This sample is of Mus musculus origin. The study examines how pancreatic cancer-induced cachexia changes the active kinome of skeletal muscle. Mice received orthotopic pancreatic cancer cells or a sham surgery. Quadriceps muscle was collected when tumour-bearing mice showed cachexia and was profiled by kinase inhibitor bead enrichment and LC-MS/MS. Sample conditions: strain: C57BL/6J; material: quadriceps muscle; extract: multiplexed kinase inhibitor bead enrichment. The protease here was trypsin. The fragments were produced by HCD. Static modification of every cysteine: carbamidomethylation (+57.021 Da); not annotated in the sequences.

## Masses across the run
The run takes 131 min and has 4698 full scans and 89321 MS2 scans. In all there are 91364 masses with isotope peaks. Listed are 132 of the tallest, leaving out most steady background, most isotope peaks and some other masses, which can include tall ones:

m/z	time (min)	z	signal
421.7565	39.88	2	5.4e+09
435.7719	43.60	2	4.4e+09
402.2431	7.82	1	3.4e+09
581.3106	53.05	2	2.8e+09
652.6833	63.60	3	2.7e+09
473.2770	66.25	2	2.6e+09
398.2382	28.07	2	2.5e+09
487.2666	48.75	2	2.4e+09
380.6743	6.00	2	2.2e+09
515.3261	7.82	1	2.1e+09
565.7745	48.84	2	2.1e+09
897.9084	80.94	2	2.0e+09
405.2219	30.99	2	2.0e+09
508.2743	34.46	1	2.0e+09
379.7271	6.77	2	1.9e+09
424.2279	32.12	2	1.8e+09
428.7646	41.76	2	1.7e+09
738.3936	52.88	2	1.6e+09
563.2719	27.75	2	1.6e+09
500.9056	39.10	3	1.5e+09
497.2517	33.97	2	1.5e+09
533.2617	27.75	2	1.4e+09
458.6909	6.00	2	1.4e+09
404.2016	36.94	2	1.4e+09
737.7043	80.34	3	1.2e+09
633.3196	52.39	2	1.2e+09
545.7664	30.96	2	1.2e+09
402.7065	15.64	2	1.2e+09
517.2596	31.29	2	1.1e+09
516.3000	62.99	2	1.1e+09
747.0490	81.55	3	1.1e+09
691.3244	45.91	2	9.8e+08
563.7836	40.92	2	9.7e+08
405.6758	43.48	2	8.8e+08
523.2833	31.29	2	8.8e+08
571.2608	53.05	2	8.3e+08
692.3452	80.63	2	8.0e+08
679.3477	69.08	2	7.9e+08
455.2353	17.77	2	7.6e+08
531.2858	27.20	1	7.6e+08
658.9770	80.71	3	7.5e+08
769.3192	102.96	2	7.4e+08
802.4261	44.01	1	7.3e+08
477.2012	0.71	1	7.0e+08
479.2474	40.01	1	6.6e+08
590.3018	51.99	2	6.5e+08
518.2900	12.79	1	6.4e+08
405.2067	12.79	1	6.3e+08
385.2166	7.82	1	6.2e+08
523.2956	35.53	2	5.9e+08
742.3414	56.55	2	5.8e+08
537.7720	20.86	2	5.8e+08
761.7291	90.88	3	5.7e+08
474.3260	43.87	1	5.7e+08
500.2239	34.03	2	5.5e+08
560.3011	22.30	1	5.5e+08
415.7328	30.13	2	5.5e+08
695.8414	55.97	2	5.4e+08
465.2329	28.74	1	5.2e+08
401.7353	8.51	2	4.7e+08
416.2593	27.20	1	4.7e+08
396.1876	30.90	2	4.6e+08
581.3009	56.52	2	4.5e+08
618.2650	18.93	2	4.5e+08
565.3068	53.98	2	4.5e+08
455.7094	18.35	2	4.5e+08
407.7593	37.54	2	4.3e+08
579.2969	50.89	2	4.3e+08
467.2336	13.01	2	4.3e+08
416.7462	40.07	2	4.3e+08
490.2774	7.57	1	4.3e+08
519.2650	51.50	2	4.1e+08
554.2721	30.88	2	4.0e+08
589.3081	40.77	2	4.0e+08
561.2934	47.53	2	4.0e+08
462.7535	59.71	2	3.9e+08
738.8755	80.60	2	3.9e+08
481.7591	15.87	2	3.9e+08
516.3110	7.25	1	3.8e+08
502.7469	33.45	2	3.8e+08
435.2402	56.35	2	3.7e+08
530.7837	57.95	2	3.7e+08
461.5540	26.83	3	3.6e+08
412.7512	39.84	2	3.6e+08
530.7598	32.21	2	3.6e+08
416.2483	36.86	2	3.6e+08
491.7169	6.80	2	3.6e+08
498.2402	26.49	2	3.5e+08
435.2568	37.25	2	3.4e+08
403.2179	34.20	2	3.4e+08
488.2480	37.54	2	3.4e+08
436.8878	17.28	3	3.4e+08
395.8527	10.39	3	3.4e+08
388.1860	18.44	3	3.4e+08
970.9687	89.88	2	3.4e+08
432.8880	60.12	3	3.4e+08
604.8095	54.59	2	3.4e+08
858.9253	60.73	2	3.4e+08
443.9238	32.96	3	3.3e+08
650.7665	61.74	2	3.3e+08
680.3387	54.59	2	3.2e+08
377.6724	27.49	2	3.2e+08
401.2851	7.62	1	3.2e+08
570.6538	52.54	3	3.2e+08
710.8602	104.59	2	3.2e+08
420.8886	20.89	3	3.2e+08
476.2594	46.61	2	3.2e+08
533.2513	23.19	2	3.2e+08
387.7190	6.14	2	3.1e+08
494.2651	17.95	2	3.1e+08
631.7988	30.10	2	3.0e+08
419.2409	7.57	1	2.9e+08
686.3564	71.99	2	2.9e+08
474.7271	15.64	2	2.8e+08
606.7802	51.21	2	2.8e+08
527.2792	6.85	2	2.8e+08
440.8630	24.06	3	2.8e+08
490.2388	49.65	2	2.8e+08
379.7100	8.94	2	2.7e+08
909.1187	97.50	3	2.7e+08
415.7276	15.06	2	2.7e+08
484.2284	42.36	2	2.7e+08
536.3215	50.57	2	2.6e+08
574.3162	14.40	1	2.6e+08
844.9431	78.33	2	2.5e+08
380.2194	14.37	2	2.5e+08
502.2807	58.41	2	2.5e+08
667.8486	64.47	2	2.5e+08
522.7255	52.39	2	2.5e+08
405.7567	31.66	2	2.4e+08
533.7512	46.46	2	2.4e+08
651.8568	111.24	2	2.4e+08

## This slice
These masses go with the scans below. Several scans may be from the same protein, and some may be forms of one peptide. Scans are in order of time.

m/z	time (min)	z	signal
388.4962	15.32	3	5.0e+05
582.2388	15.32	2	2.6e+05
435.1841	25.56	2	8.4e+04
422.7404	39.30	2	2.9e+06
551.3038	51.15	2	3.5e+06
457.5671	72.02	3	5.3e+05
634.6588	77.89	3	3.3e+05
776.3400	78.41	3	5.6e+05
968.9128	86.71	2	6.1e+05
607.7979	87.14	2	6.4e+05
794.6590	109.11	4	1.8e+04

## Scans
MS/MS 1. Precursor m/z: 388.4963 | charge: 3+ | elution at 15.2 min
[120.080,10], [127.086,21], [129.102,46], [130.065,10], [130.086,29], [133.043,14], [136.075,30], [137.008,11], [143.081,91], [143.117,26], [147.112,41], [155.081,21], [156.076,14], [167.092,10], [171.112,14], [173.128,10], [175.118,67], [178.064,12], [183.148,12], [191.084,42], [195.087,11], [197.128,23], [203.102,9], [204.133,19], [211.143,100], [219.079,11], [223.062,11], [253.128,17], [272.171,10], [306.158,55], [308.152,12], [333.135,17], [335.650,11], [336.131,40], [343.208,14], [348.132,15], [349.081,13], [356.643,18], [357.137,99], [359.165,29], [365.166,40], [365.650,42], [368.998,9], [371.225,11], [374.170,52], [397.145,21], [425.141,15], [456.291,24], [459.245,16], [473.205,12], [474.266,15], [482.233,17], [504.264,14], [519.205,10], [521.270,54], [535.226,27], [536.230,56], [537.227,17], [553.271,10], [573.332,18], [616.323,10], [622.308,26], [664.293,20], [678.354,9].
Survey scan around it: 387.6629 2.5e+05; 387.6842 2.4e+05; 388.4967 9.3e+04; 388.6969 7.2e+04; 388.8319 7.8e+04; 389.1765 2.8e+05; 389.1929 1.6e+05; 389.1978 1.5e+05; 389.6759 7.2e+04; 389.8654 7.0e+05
Peptide call: SMDDGHPGYGK (moderate)
From: Phosphorylase b kinase gamma catalytic chain, skeletal muscle/heart isoform (Phkg1, P07934), if the peptide is right
Assignments:
[120.080,10] none, [127.086,21] none, [129.102,46] y(1)-H2O, [130.065,10] none, [130.086,29] y(1)-NH3, [133.043,14] none, [136.075,30] immonium Y, [137.008,11] none, [143.081,91] none, [143.117,26] none, [147.112,41] y(1), [155.081,21] none, [156.076,14] none, [167.092,10] none, [171.112,14] none, [173.128,10] none, [175.118,67] none, [178.064,12] none, [183.148,12] none, [191.084,42] a(2), [195.087,11] none, [197.128,23] none, [203.102,9] none, [204.133,19] y(2), [211.143,100] none, [219.079,11] b(2), [223.062,11] none, [253.128,17] none, [272.171,10] none, [306.158,55] none, [308.152,12] none, [333.135,17] none, [335.650,11] none, [336.131,40] none, [343.208,14] none, [348.132,15] none, [349.081,13] none, [356.643,18] none, [357.137,99] none, [359.165,29] none, [365.166,40] none, [365.650,42] none, [368.998,9] none, [371.225,11] none, [374.170,52] none, [397.145,21] none, [425.141,15] none, [456.291,24] none, [459.245,16] none, [473.205,12] y(9)^2+, [474.266,15] none, [482.233,17] none, [504.264,14] none, [519.205,10] none, [521.270,54] y(5), [535.226,27] none, [536.230,56] none, [537.227,17] none, [553.271,10] none, [573.332,18] none, [616.323,10] none, [622.308,26] none, [664.293,20] none, [678.354,9] none.

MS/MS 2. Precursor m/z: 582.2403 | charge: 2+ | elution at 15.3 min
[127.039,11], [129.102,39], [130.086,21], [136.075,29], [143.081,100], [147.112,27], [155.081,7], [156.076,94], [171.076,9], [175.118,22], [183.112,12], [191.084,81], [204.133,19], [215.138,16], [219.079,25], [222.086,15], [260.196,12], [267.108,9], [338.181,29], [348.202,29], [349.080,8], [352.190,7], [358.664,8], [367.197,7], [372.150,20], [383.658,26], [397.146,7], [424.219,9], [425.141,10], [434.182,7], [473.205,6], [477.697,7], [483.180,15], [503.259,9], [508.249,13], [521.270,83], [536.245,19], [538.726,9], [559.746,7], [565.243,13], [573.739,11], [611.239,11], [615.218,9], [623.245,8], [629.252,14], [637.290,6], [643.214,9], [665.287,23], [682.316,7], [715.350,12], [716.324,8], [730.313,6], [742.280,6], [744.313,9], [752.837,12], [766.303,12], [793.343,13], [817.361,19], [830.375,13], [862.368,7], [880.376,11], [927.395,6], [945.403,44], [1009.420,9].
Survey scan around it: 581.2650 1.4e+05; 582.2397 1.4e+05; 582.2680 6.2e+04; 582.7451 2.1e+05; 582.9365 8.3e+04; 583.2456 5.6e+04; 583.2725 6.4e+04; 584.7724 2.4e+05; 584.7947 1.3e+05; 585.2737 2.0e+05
Peptide call: SMDDGHPGYGK (very high)
From: Phosphorylase b kinase gamma catalytic chain, skeletal muscle/heart isoform (Phkg1, P07934)
Assignments:
[127.039,11] none, [129.102,39] y(1)-H2O, [130.086,21] y(1)-NH3, [136.075,29] immonium Y, [143.081,100] none, [147.112,27] y(1), [155.081,7] none, [156.076,94] none, [171.076,9] none, [175.118,22] none, [183.112,12] none, [191.084,81] a(2), [204.133,19] y(2), [215.138,16] none, [219.079,25] b(2), [222.086,15] none, [260.196,12] none, [267.108,9] none, [338.181,29] none, [348.202,29] none, [349.080,8] none, [352.190,7] none, [358.664,8] none, [367.197,7] y(3), [372.150,20] none, [383.658,26] none, [397.146,7] none, [424.219,9] y(4), [425.141,10] DDGH internal, [434.182,7] none, [473.205,6] y(9)^2+, [477.697,7] none, [483.180,15] none, [503.259,9] none, [508.249,13] none, [521.270,83] y(5), [536.245,19] none, [538.726,9] y(10)^2+, [559.746,7] none, [565.243,13] none, [573.739,11] none, [611.239,11] none, [615.218,9] a(6), [623.245,8] none, [629.252,14] none, [637.290,6] none, [643.214,9] b(6), [665.287,23] none, [682.316,7] none, [715.350,12] y(7), [716.324,8] none, [730.313,6] none, [742.280,6] none, [744.313,9] none, [752.837,12] none, [766.303,12] none, [793.343,13] none, [817.361,19] none, [830.375,13] y(8), [862.368,7] none, [880.376,11] none, [927.395,6] y(9)-H2O, [945.403,44] y(9), [1009.420,9] none.

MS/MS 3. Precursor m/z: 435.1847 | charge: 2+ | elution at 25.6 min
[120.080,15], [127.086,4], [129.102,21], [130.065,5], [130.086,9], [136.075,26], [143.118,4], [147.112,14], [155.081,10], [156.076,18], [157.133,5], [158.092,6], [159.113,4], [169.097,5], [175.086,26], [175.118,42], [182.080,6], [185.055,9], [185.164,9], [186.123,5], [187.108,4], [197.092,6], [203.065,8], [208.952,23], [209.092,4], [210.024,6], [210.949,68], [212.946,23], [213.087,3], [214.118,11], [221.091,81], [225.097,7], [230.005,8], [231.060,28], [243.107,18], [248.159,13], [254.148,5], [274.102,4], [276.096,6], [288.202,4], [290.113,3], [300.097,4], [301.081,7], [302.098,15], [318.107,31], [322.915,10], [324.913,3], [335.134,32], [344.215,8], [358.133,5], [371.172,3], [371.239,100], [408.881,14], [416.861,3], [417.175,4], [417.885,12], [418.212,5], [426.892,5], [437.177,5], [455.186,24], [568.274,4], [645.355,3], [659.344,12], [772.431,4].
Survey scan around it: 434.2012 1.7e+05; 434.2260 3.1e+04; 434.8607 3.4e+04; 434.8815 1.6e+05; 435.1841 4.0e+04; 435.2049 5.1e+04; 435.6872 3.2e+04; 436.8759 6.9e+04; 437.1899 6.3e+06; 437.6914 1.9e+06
Peptide call: DDALPDSH (very high)
From: Phosphorylase b kinase gamma catalytic chain, skeletal muscle/heart isoform (Phkg1, P07934)
Assignments:
[120.080,15] none, [127.086,4] none, [129.102,21] none, [130.065,5] none, [130.086,9] none, [136.075,26] none, [143.118,4] none, [147.112,14] none, [155.081,10] none, [156.076,18] y(1), [157.133,5] none, [158.092,6] none, [159.113,4] none, [169.097,5] none, [175.086,26] none, [175.118,42] none, [182.080,6] none, [185.055,9] none, [185.164,9] none, [186.123,5] none, [187.108,4] none, [197.092,6] none, [203.065,8] a(2), [208.952,23] none, [209.092,4] none, [210.024,6] none, [210.949,68] none, [212.946,23] none, [213.087,3] none, [214.118,11] none, [221.091,81] none, [225.097,7] y(2)-H2O, [230.005,8] none, [231.060,28] b(2), [243.107,18] y(2), [248.159,13] none, [254.148,5] none, [274.102,4] a(3), [276.096,6] none, [288.202,4] none, [290.113,3] none, [300.097,4] none, [301.081,7] none, [302.098,15] b(3), [318.107,31] none, [322.915,10] none, [324.913,3] none, [335.134,32] none, [344.215,8] none, [358.133,5] y(3), [371.172,3] none, [371.239,100] none, [408.881,14] none, [416.861,3] none, [417.175,4] none, [417.885,12] none, [418.212,5] none, [426.892,5] none, [437.177,5] y(4)-H2O, [455.186,24] y(4), [568.274,4] y(5), [645.355,3] none, [659.344,12] none, [772.431,4] none.

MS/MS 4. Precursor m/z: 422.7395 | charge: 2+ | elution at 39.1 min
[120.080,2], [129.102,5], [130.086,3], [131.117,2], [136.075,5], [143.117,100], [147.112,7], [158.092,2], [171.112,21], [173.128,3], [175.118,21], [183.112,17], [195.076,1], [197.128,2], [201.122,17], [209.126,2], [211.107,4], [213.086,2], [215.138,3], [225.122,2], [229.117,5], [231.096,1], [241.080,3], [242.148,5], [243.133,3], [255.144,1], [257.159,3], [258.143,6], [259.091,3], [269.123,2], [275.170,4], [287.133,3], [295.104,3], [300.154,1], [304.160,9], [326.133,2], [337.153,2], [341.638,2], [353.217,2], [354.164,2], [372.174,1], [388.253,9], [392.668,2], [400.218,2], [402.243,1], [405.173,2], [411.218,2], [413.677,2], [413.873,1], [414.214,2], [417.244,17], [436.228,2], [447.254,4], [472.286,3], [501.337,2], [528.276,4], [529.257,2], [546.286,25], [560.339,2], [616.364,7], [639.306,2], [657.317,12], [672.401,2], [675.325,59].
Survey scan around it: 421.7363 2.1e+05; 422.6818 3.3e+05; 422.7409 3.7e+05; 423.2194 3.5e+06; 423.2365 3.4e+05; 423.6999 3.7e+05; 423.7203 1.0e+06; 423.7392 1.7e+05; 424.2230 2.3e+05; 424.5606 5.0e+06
Peptide call: EVDILQK (high)
From: Phosphorylase b kinase gamma catalytic chain, skeletal muscle/heart isoform (Phkg1, P07934)
Assignments:
[120.080,2] none, [129.102,5] y(1)-H2O, [130.086,3] y(1)-NH3, [131.117,2] none, [136.075,5] none, [143.117,100] none, [147.112,7] y(1), [158.092,2] none, [171.112,21] none, [173.128,3] none, [175.118,21] none, [183.112,17] none, [195.076,1] none, [197.128,2] none, [201.122,17] a(2), [209.126,2] none, [211.107,4] b(2)-H2O, [213.086,2] none, [215.138,3] none, [225.122,2] none, [229.117,5] b(2), [231.096,1] none, [241.080,3] none, [242.148,5] none, [243.133,3] none, [255.144,1] none, [257.159,3] y(2)-H2O, [258.143,6] y(2)-NH3, [259.091,3] none, [269.123,2] none, [275.170,4] y(2), [287.133,3] none, [295.104,3] none, [300.154,1] none, [304.160,9] none, [326.133,2] b(3)-H2O, [337.153,2] none, [341.638,2] none, [353.217,2] none, [354.164,2] none, [372.174,1] none, [388.253,9] y(3), [392.668,2] none, [400.218,2] none, [402.243,1] none, [405.173,2] none, [411.218,2] none, [413.677,2] none, [413.873,1] none, [414.214,2] none, [417.244,17] none, [436.228,2] none, [447.254,4] none, [472.286,3] none, [501.337,2] y(4), [528.276,4] none, [529.257,2] none, [546.286,25] none, [560.339,2] none, [616.364,7] y(5), [639.306,2] none, [657.317,12] none, [672.401,2] none, [675.325,59] none.

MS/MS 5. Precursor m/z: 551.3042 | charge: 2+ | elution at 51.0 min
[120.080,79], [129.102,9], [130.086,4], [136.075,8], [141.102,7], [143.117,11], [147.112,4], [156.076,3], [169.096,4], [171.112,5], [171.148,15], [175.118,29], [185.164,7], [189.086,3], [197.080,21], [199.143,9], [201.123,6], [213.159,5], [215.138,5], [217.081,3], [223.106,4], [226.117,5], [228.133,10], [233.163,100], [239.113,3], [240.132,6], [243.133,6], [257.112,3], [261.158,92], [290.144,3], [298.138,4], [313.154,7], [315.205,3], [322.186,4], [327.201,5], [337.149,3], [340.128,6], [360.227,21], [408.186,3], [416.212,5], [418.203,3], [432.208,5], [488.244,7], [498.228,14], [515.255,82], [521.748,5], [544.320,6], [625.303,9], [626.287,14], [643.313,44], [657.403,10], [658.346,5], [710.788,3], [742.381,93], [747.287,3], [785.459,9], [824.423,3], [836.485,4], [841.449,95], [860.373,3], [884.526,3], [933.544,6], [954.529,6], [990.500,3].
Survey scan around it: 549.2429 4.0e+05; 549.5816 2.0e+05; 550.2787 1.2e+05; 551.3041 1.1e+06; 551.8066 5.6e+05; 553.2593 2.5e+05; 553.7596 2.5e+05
Peptide call: FLVVQPQDR (very high)
From: Phosphorylase b kinase gamma catalytic chain, skeletal muscle/heart isoform (Phkg1, P07934)
Assignments:
[120.080,79] immonium F, [129.102,9] none, [130.086,4] none, [136.075,8] none, [141.102,7] none, [143.117,11] none, [147.112,4] none, [156.076,3] none, [169.096,4] none, [171.112,5] none, [171.148,15] VV-CO internal, [175.118,29] y(1), [185.164,7] LV-CO internal, [189.086,3] none, [197.080,21] none, [199.143,9] VV internal, [201.123,6] none, [213.159,5] LV internal, [215.138,5] none, [217.081,3] none, [223.106,4] none, [226.117,5] QP internal, [228.133,10] VQ internal, [233.163,100] a(2), [239.113,3] none, [240.132,6] none, [243.133,6] none, [257.112,3] none, [261.158,92] b(2), [290.144,3] y(2), [298.138,4] none, [313.154,7] y(5)-H2O^2+, [315.205,3] none, [322.186,4] none, [327.201,5] VVQ internal, [337.149,3] none, [340.128,6] none, [360.227,21] b(3), [408.186,3] none, [416.212,5] none, [418.203,3] y(3), [432.208,5] none, [488.244,7] none, [498.228,14] y(4)-NH3, [515.255,82] y(4), [521.748,5] none, [544.320,6] none, [625.303,9] y(5)-H2O, [626.287,14] y(5)-NH3, [643.313,44] y(5), [657.403,10] none, [658.346,5] none, [710.788,3] none, [742.381,93] y(6), [747.287,3] none, [785.459,9] none, [824.423,3] y(7)-NH3, [836.485,4] none, [841.449,95] y(7), [860.373,3] none, [884.526,3] none, [933.544,6] none, [954.529,6] y(8), [990.500,3] none.

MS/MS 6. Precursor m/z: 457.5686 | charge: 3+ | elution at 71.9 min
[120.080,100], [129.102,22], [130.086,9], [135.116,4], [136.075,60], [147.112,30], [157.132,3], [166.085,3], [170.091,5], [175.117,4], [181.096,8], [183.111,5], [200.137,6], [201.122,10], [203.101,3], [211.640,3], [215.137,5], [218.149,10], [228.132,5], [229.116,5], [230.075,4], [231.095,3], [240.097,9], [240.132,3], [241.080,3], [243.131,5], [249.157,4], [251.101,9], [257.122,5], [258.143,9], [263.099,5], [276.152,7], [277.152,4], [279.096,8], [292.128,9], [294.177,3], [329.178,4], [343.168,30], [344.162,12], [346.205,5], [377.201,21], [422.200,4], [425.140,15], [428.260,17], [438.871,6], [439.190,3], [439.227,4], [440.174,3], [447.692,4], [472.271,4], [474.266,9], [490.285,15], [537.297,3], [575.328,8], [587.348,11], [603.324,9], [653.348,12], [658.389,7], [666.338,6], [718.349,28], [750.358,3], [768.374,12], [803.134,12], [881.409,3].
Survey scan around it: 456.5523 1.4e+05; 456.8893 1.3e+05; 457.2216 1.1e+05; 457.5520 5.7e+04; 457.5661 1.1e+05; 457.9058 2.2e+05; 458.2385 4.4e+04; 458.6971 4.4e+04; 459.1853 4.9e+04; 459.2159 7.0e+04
Peptide call: RGELFDYLTEK (very high)
From: Phosphorylase b kinase gamma catalytic chain, skeletal muscle/heart isoform (Phkg1, P07934)
Assignments:
[120.080,100] immonium F, [129.102,22] y(1)-H2O, [130.086,9] y(1)-NH3, [135.116,4] none, [136.075,60] immonium Y, [147.112,30] y(1), [157.132,3] none, [166.085,3] none, [170.091,5] none, [175.117,4] none, [181.096,8] none, [183.111,5] none, [200.137,6] none, [201.122,10] none, [203.101,3] TE-CO internal, [211.640,3] none, [215.137,5] LT internal, [218.149,10] none, [228.132,5] none, [229.116,5] none, [230.075,4] none, [231.095,3] TE internal, [240.097,9] none, [240.132,3] none, [241.080,3] none, [243.131,5] EL internal, [249.157,4] YL-CO internal, [251.101,9] DY-CO internal, [257.122,5] none, [258.143,9] y(2)-H2O, [263.099,5] none, [276.152,7] y(2), [277.152,4] YL internal, [279.096,8] DY internal, [292.128,9] none, [294.177,3] none, [329.178,4] none, [343.168,30] b(3), [344.162,12] none, [346.205,5] none, [377.201,21] y(3), [422.200,4] none, [425.140,15] none, [428.260,17] none, [438.871,6] none, [439.190,3] none, [439.227,4] b(4)-NH3, [440.174,3] none, [447.692,4] none, [472.271,4] y(4)-H2O, [474.266,9] none, [490.285,15] y(4), [537.297,3] none, [575.328,8] a(5), [587.348,11] none, [603.324,9] b(5), [653.348,12] y(5), [658.389,7] none, [666.338,6] none, [718.349,28] b(6), [750.358,3] y(6)-H2O, [768.374,12] y(6), [803.134,12] none, [881.409,3] b(7).

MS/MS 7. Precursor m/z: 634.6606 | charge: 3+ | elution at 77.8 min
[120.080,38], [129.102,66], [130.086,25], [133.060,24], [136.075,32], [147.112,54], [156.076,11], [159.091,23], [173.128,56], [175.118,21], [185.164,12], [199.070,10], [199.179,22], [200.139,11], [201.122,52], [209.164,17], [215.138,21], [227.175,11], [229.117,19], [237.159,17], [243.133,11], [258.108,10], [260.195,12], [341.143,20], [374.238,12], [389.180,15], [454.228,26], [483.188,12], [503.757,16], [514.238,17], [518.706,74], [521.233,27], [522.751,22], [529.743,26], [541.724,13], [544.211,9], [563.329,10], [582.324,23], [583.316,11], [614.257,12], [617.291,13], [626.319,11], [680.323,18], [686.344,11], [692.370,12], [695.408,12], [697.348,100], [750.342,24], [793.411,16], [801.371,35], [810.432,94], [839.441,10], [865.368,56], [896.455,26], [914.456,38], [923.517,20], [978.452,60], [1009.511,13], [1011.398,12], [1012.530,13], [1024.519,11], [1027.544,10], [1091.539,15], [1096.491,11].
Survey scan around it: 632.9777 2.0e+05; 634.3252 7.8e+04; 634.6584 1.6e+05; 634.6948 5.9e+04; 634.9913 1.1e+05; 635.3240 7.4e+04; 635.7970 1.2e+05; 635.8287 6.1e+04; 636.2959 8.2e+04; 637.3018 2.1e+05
Peptide call: DLKPENILLDDNM[Oxidation]NIK selected as M+1 (very high)
From: Phosphorylase b kinase gamma catalytic chain, skeletal muscle/heart isoform (Phkg1, P07934)
Assignments:
[120.080,38] none, [129.102,66] y(1)-H2O, [130.086,25] y(1)-NH3, [133.060,24] none, [136.075,32] none, [147.112,54] y(1), [156.076,11] none, [159.091,23] none, [173.128,56] none, [175.118,21] none, [185.164,12] none, [199.070,10] none, [199.179,22] none, [200.139,11] none, [201.122,52] a(2), [209.164,17] none, [215.138,21] none, [227.175,11] none, [229.117,19] b(2), [237.159,17] none, [243.133,11] none, [258.108,10] none, [260.195,12] y(2), [341.143,20] PEN internal, [374.238,12] y(3), [389.180,15] none, [454.228,26] PENI internal, [483.188,12] none, [503.757,16] none, [514.238,17] none, [518.706,74] none, [521.233,27] none, [522.751,22] none, [529.743,26] none, [541.724,13] none, [544.211,9] none, [563.329,10] none, [582.324,23] none, [583.316,11] none, [614.257,12] none, [617.291,13] none, [626.319,11] none, [680.323,18] b(6)-NH3, [686.344,11] y(6)-CH4SO, [692.370,12] none, [695.408,12] none, [697.348,100] b(6), [750.342,24] y(6), [793.411,16] b(7)-NH3, [801.371,35] y(7)-CH4SO, [810.432,94] b(7), [839.441,10] none, [865.368,56] y(7), [896.455,26] none, [914.456,38] y(8)-CH4SO, [923.517,20] b(8), [978.452,60] y(8), [1009.511,13] none, [1011.398,12] none, [1012.530,13] none, [1024.519,11] none, [1027.544,10] y(9)-CH4SO, [1091.539,15] y(9), [1096.491,11] none.

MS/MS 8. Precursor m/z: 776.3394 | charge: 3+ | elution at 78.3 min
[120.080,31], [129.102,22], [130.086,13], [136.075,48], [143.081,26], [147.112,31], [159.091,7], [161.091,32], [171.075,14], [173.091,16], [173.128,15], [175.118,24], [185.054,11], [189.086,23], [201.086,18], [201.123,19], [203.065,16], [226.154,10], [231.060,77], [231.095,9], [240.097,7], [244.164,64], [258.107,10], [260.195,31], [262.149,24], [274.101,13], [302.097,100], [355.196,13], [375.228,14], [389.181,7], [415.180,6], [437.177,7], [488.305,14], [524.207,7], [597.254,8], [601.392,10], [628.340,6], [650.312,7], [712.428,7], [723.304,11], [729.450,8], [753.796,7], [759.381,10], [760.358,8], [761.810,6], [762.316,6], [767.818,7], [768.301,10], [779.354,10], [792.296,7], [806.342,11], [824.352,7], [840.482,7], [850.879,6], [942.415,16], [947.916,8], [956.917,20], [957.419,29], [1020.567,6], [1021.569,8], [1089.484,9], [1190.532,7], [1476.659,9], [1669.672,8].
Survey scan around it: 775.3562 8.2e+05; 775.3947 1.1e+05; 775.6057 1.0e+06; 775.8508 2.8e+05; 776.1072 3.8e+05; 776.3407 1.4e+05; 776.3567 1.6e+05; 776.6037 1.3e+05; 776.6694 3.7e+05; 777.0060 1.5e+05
Peptide call: DDALPDSHSAQTFYENYEPK (very high)
From: Phosphorylase b kinase gamma catalytic chain, skeletal muscle/heart isoform (Phkg1, P07934)
Assignments:
[120.080,31] immonium F, [129.102,22] y(1)-H2O, [130.086,13] y(1)-NH3, [136.075,48] immonium Y, [143.081,26] none, [147.112,31] y(1), [159.091,7] none, [161.091,32] none, [171.075,14] none, [173.091,16] none, [173.128,15] none, [175.118,24] none, [185.054,11] none, [189.086,23] none, [201.086,18] none, [201.123,19] none, [203.065,16] a(2), [226.154,10] y(2)-H2O, [231.060,77] b(2), [231.095,9] none, [240.097,7] none, [244.164,64] y(2), [258.107,10] none, [260.195,31] none, [262.149,24] none, [274.101,13] a(3), [302.097,100] b(3), [355.196,13] y(3)-H2O, [375.228,14] none, [389.181,7] none, [415.180,6] b(4), [437.177,7] PDSH internal, [488.305,14] none, [524.207,7] PDSHS internal, [597.254,8] none, [601.392,10] none, [628.340,6] none, [650.312,7] y(5), [712.428,7] none, [723.304,11] none, [729.450,8] none, [753.796,7] none, [759.381,10] none, [760.358,8] none, [761.810,6] none, [762.316,6] none, [767.818,7] none, [768.301,10] none, [779.354,10] y(6), [792.296,7] none, [806.342,11] none, [824.352,7] none, [840.482,7] none, [850.879,6] y(14)^2+, [942.415,16] y(7), [947.916,8] y(16)-H2O^2+, [956.917,20] y(16)^2+, [957.419,29] y(16)^2+ isotope, [1020.567,6] none, [1021.569,8] none, [1089.484,9] y(8), [1190.532,7] y(9), [1476.659,9] y(12), [1669.672,8] none.

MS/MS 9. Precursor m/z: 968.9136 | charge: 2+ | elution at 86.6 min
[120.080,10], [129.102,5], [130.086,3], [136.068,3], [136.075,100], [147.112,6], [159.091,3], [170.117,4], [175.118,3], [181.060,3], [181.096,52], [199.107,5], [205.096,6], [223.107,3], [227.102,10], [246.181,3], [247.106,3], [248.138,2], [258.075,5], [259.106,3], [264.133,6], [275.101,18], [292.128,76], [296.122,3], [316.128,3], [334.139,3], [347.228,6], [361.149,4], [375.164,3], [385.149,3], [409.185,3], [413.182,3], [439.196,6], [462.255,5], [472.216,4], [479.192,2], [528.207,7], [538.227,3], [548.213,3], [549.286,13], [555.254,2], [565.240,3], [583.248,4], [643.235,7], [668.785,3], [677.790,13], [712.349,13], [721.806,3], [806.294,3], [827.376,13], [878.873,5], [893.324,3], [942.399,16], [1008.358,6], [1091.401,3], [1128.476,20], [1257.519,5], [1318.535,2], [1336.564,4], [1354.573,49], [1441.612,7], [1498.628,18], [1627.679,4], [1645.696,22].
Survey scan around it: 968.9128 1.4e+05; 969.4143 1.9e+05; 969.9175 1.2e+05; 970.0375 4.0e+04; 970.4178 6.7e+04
Peptide call: YQFGSPEWDDYSDTVK (very high)
From: Phosphorylase b kinase gamma catalytic chain, skeletal muscle/heart isoform (Phkg1, P07934)
Assignments:
[120.080,10] immonium F, [129.102,5] y(1)-H2O, [130.086,3] y(1)-NH3, [136.068,3] none, [136.075,100] immonium Y, [147.112,6] y(1), [159.091,3] immonium W, [170.117,4] none, [175.118,3] none, [181.060,3] none, [181.096,52] none, [199.107,5] PE-CO internal, [205.096,6] FG internal, [223.107,3] none, [227.102,10] PE internal, [246.181,3] y(2), [247.106,3] none, [248.138,2] none, [258.075,5] none, [259.106,3] none, [264.133,6] a(2), [275.101,18] b(2)-NH3, [292.128,76] b(2), [296.122,3] none, [316.128,3] EW internal, [334.139,3] none, [347.228,6] y(3), [361.149,4] none, [375.164,3] none, [385.149,3] none, [409.185,3] none, [413.182,3] PEW internal, [439.196,6] b(3), [462.255,5] y(4), [472.216,4] none, [479.192,2] b(4)-NH3, [528.207,7] PEWD internal, [538.227,3] none, [548.213,3] none, [549.286,13] y(5), [555.254,2] a(5), [565.240,3] b(5)-H2O, [583.248,4] b(5), [643.235,7] PEWDD internal, [668.785,3] y(11)-H2O^2+, [677.790,13] y(11)^2+, [712.349,13] y(6), [721.806,3] none, [806.294,3] PEWDDY internal, [827.376,13] y(7), [878.873,5] y(15)-NH3^2+, [893.324,3] none, [942.399,16] y(8), [1008.358,6] none, [1091.401,3] none, [1128.476,20] y(9), [1257.519,5] y(10), [1318.535,2] none, [1336.564,4] y(11)-H2O, [1354.573,49] y(11), [1441.612,7] y(12), [1498.628,18] y(13), [1627.679,4] y(14)-H2O, [1645.696,22] y(14).

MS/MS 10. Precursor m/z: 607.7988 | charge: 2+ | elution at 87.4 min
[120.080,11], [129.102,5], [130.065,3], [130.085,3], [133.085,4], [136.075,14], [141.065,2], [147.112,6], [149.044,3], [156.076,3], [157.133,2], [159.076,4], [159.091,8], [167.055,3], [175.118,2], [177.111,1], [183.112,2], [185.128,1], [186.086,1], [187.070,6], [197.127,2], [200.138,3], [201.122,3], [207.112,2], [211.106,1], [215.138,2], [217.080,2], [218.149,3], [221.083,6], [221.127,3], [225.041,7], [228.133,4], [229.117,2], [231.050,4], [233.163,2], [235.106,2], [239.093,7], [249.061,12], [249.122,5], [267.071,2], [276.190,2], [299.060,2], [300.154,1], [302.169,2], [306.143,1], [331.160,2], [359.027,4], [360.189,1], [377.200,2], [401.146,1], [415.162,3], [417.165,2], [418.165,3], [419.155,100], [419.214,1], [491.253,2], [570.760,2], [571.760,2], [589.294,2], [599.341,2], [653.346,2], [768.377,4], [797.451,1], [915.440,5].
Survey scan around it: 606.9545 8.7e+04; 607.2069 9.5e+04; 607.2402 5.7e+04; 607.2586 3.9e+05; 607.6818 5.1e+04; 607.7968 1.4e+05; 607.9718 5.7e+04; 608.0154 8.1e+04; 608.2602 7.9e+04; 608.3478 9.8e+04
Relative to scan 6, this peptide measures about 156.10 Da lighter. Shared peaks include that scan's y(1), y(3), y(5) and y(6). Shifted by that mass: scan 6's b(3) to 187.070 (b(2) here).
Peptide call: GELFDYLTEK (very high)
From: Phosphorylase b kinase gamma catalytic chain, skeletal muscle/heart isoform (Phkg1, P07934) (or a close relative)
Assignments:
[120.080,11] immonium F, [129.102,5] y(1)-H2O, [130.065,3] none, [130.085,3] y(1)-NH3, [133.085,4] none, [136.075,14] immonium Y, [141.065,2] none, [147.112,6] y(1), [149.044,3] none, [156.076,3] none, [157.133,2] none, [159.076,4] a(2), [159.091,8] none, [167.055,3] none, [175.118,2] none, [177.111,1] none, [183.112,2] none, [185.128,1] none, [186.086,1] none, [187.070,6] b(2), [197.127,2] none, [200.138,3] none, [201.122,3] none, [207.112,2] none, [211.106,1] none, [215.138,2] none, [217.080,2] none, [218.149,3] none, [221.083,6] none, [221.127,3] none, [225.041,7] none, [228.133,4] none, [229.117,2] none, [231.050,4] none, [233.163,2] none, [235.106,2] none, [239.093,7] none, [249.061,12] none, [249.122,5] none, [267.071,2] none, [276.190,2] none, [299.060,2] none, [300.154,1] b(3), [302.169,2] none, [306.143,1] none, [331.160,2] none, [359.027,4] none, [360.189,1] none, [377.200,2] y(3), [401.146,1] none, [415.162,3] none, [417.165,2] none, [418.165,3] none, [419.155,100] none, [419.214,1] none, [491.253,2] none, [570.760,2] none, [571.760,2] none, [589.294,2] none, [599.341,2] none, [653.346,2] y(5), [768.377,4] y(6), [797.451,1] none, [915.440,5] y(7).

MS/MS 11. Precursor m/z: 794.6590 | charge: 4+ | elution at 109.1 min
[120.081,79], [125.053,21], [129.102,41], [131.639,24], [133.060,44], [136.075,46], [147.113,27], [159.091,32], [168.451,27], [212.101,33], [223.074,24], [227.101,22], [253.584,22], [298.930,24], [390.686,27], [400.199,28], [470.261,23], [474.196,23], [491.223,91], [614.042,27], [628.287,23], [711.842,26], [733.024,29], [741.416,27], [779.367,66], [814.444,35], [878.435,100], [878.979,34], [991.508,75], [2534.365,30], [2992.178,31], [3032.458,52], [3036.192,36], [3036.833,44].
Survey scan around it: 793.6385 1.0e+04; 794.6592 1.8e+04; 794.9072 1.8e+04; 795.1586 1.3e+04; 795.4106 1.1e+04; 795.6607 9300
Peptide call: unassigned

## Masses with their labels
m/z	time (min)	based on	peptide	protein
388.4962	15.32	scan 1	SMDDGHPGYGK (uncertain)	Phkg1, if the peptide is right
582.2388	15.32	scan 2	SMDDGHPGYGK	Phkg1
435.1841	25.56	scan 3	DDALPDSH	Phkg1
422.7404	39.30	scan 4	EVDILQK	Phkg1
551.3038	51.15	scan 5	FLVVQPQDR	Phkg1
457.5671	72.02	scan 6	RGELFDYLTEK	Phkg1
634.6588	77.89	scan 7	DLKPENILLDDNM[Oxidation]NIK selected as M+1	Phkg1
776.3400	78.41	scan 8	DDALPDSHSAQTFYENYEPK	Phkg1
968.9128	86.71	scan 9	YQFGSPEWDDYSDTVK	Phkg1
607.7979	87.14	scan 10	GELFDYLTEK	Phkg1 (or a close relative)
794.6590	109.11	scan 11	not assigned	-

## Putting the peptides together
- Scans 2, 3, 4, 5, 6, 7, 8, 9 and 10: 9 peptides of Phosphorylase b kinase gamma catalytic chain, skeletal muscle/heart isoform (Phkg1, P07934). These scans cover residues 4-23, 74-80, 109-119, 150-165, 199-209, 247-262 and 268-276 of its 388 residues. 1 of the peptides could also come from a close relative. Scan 1 may belong here too.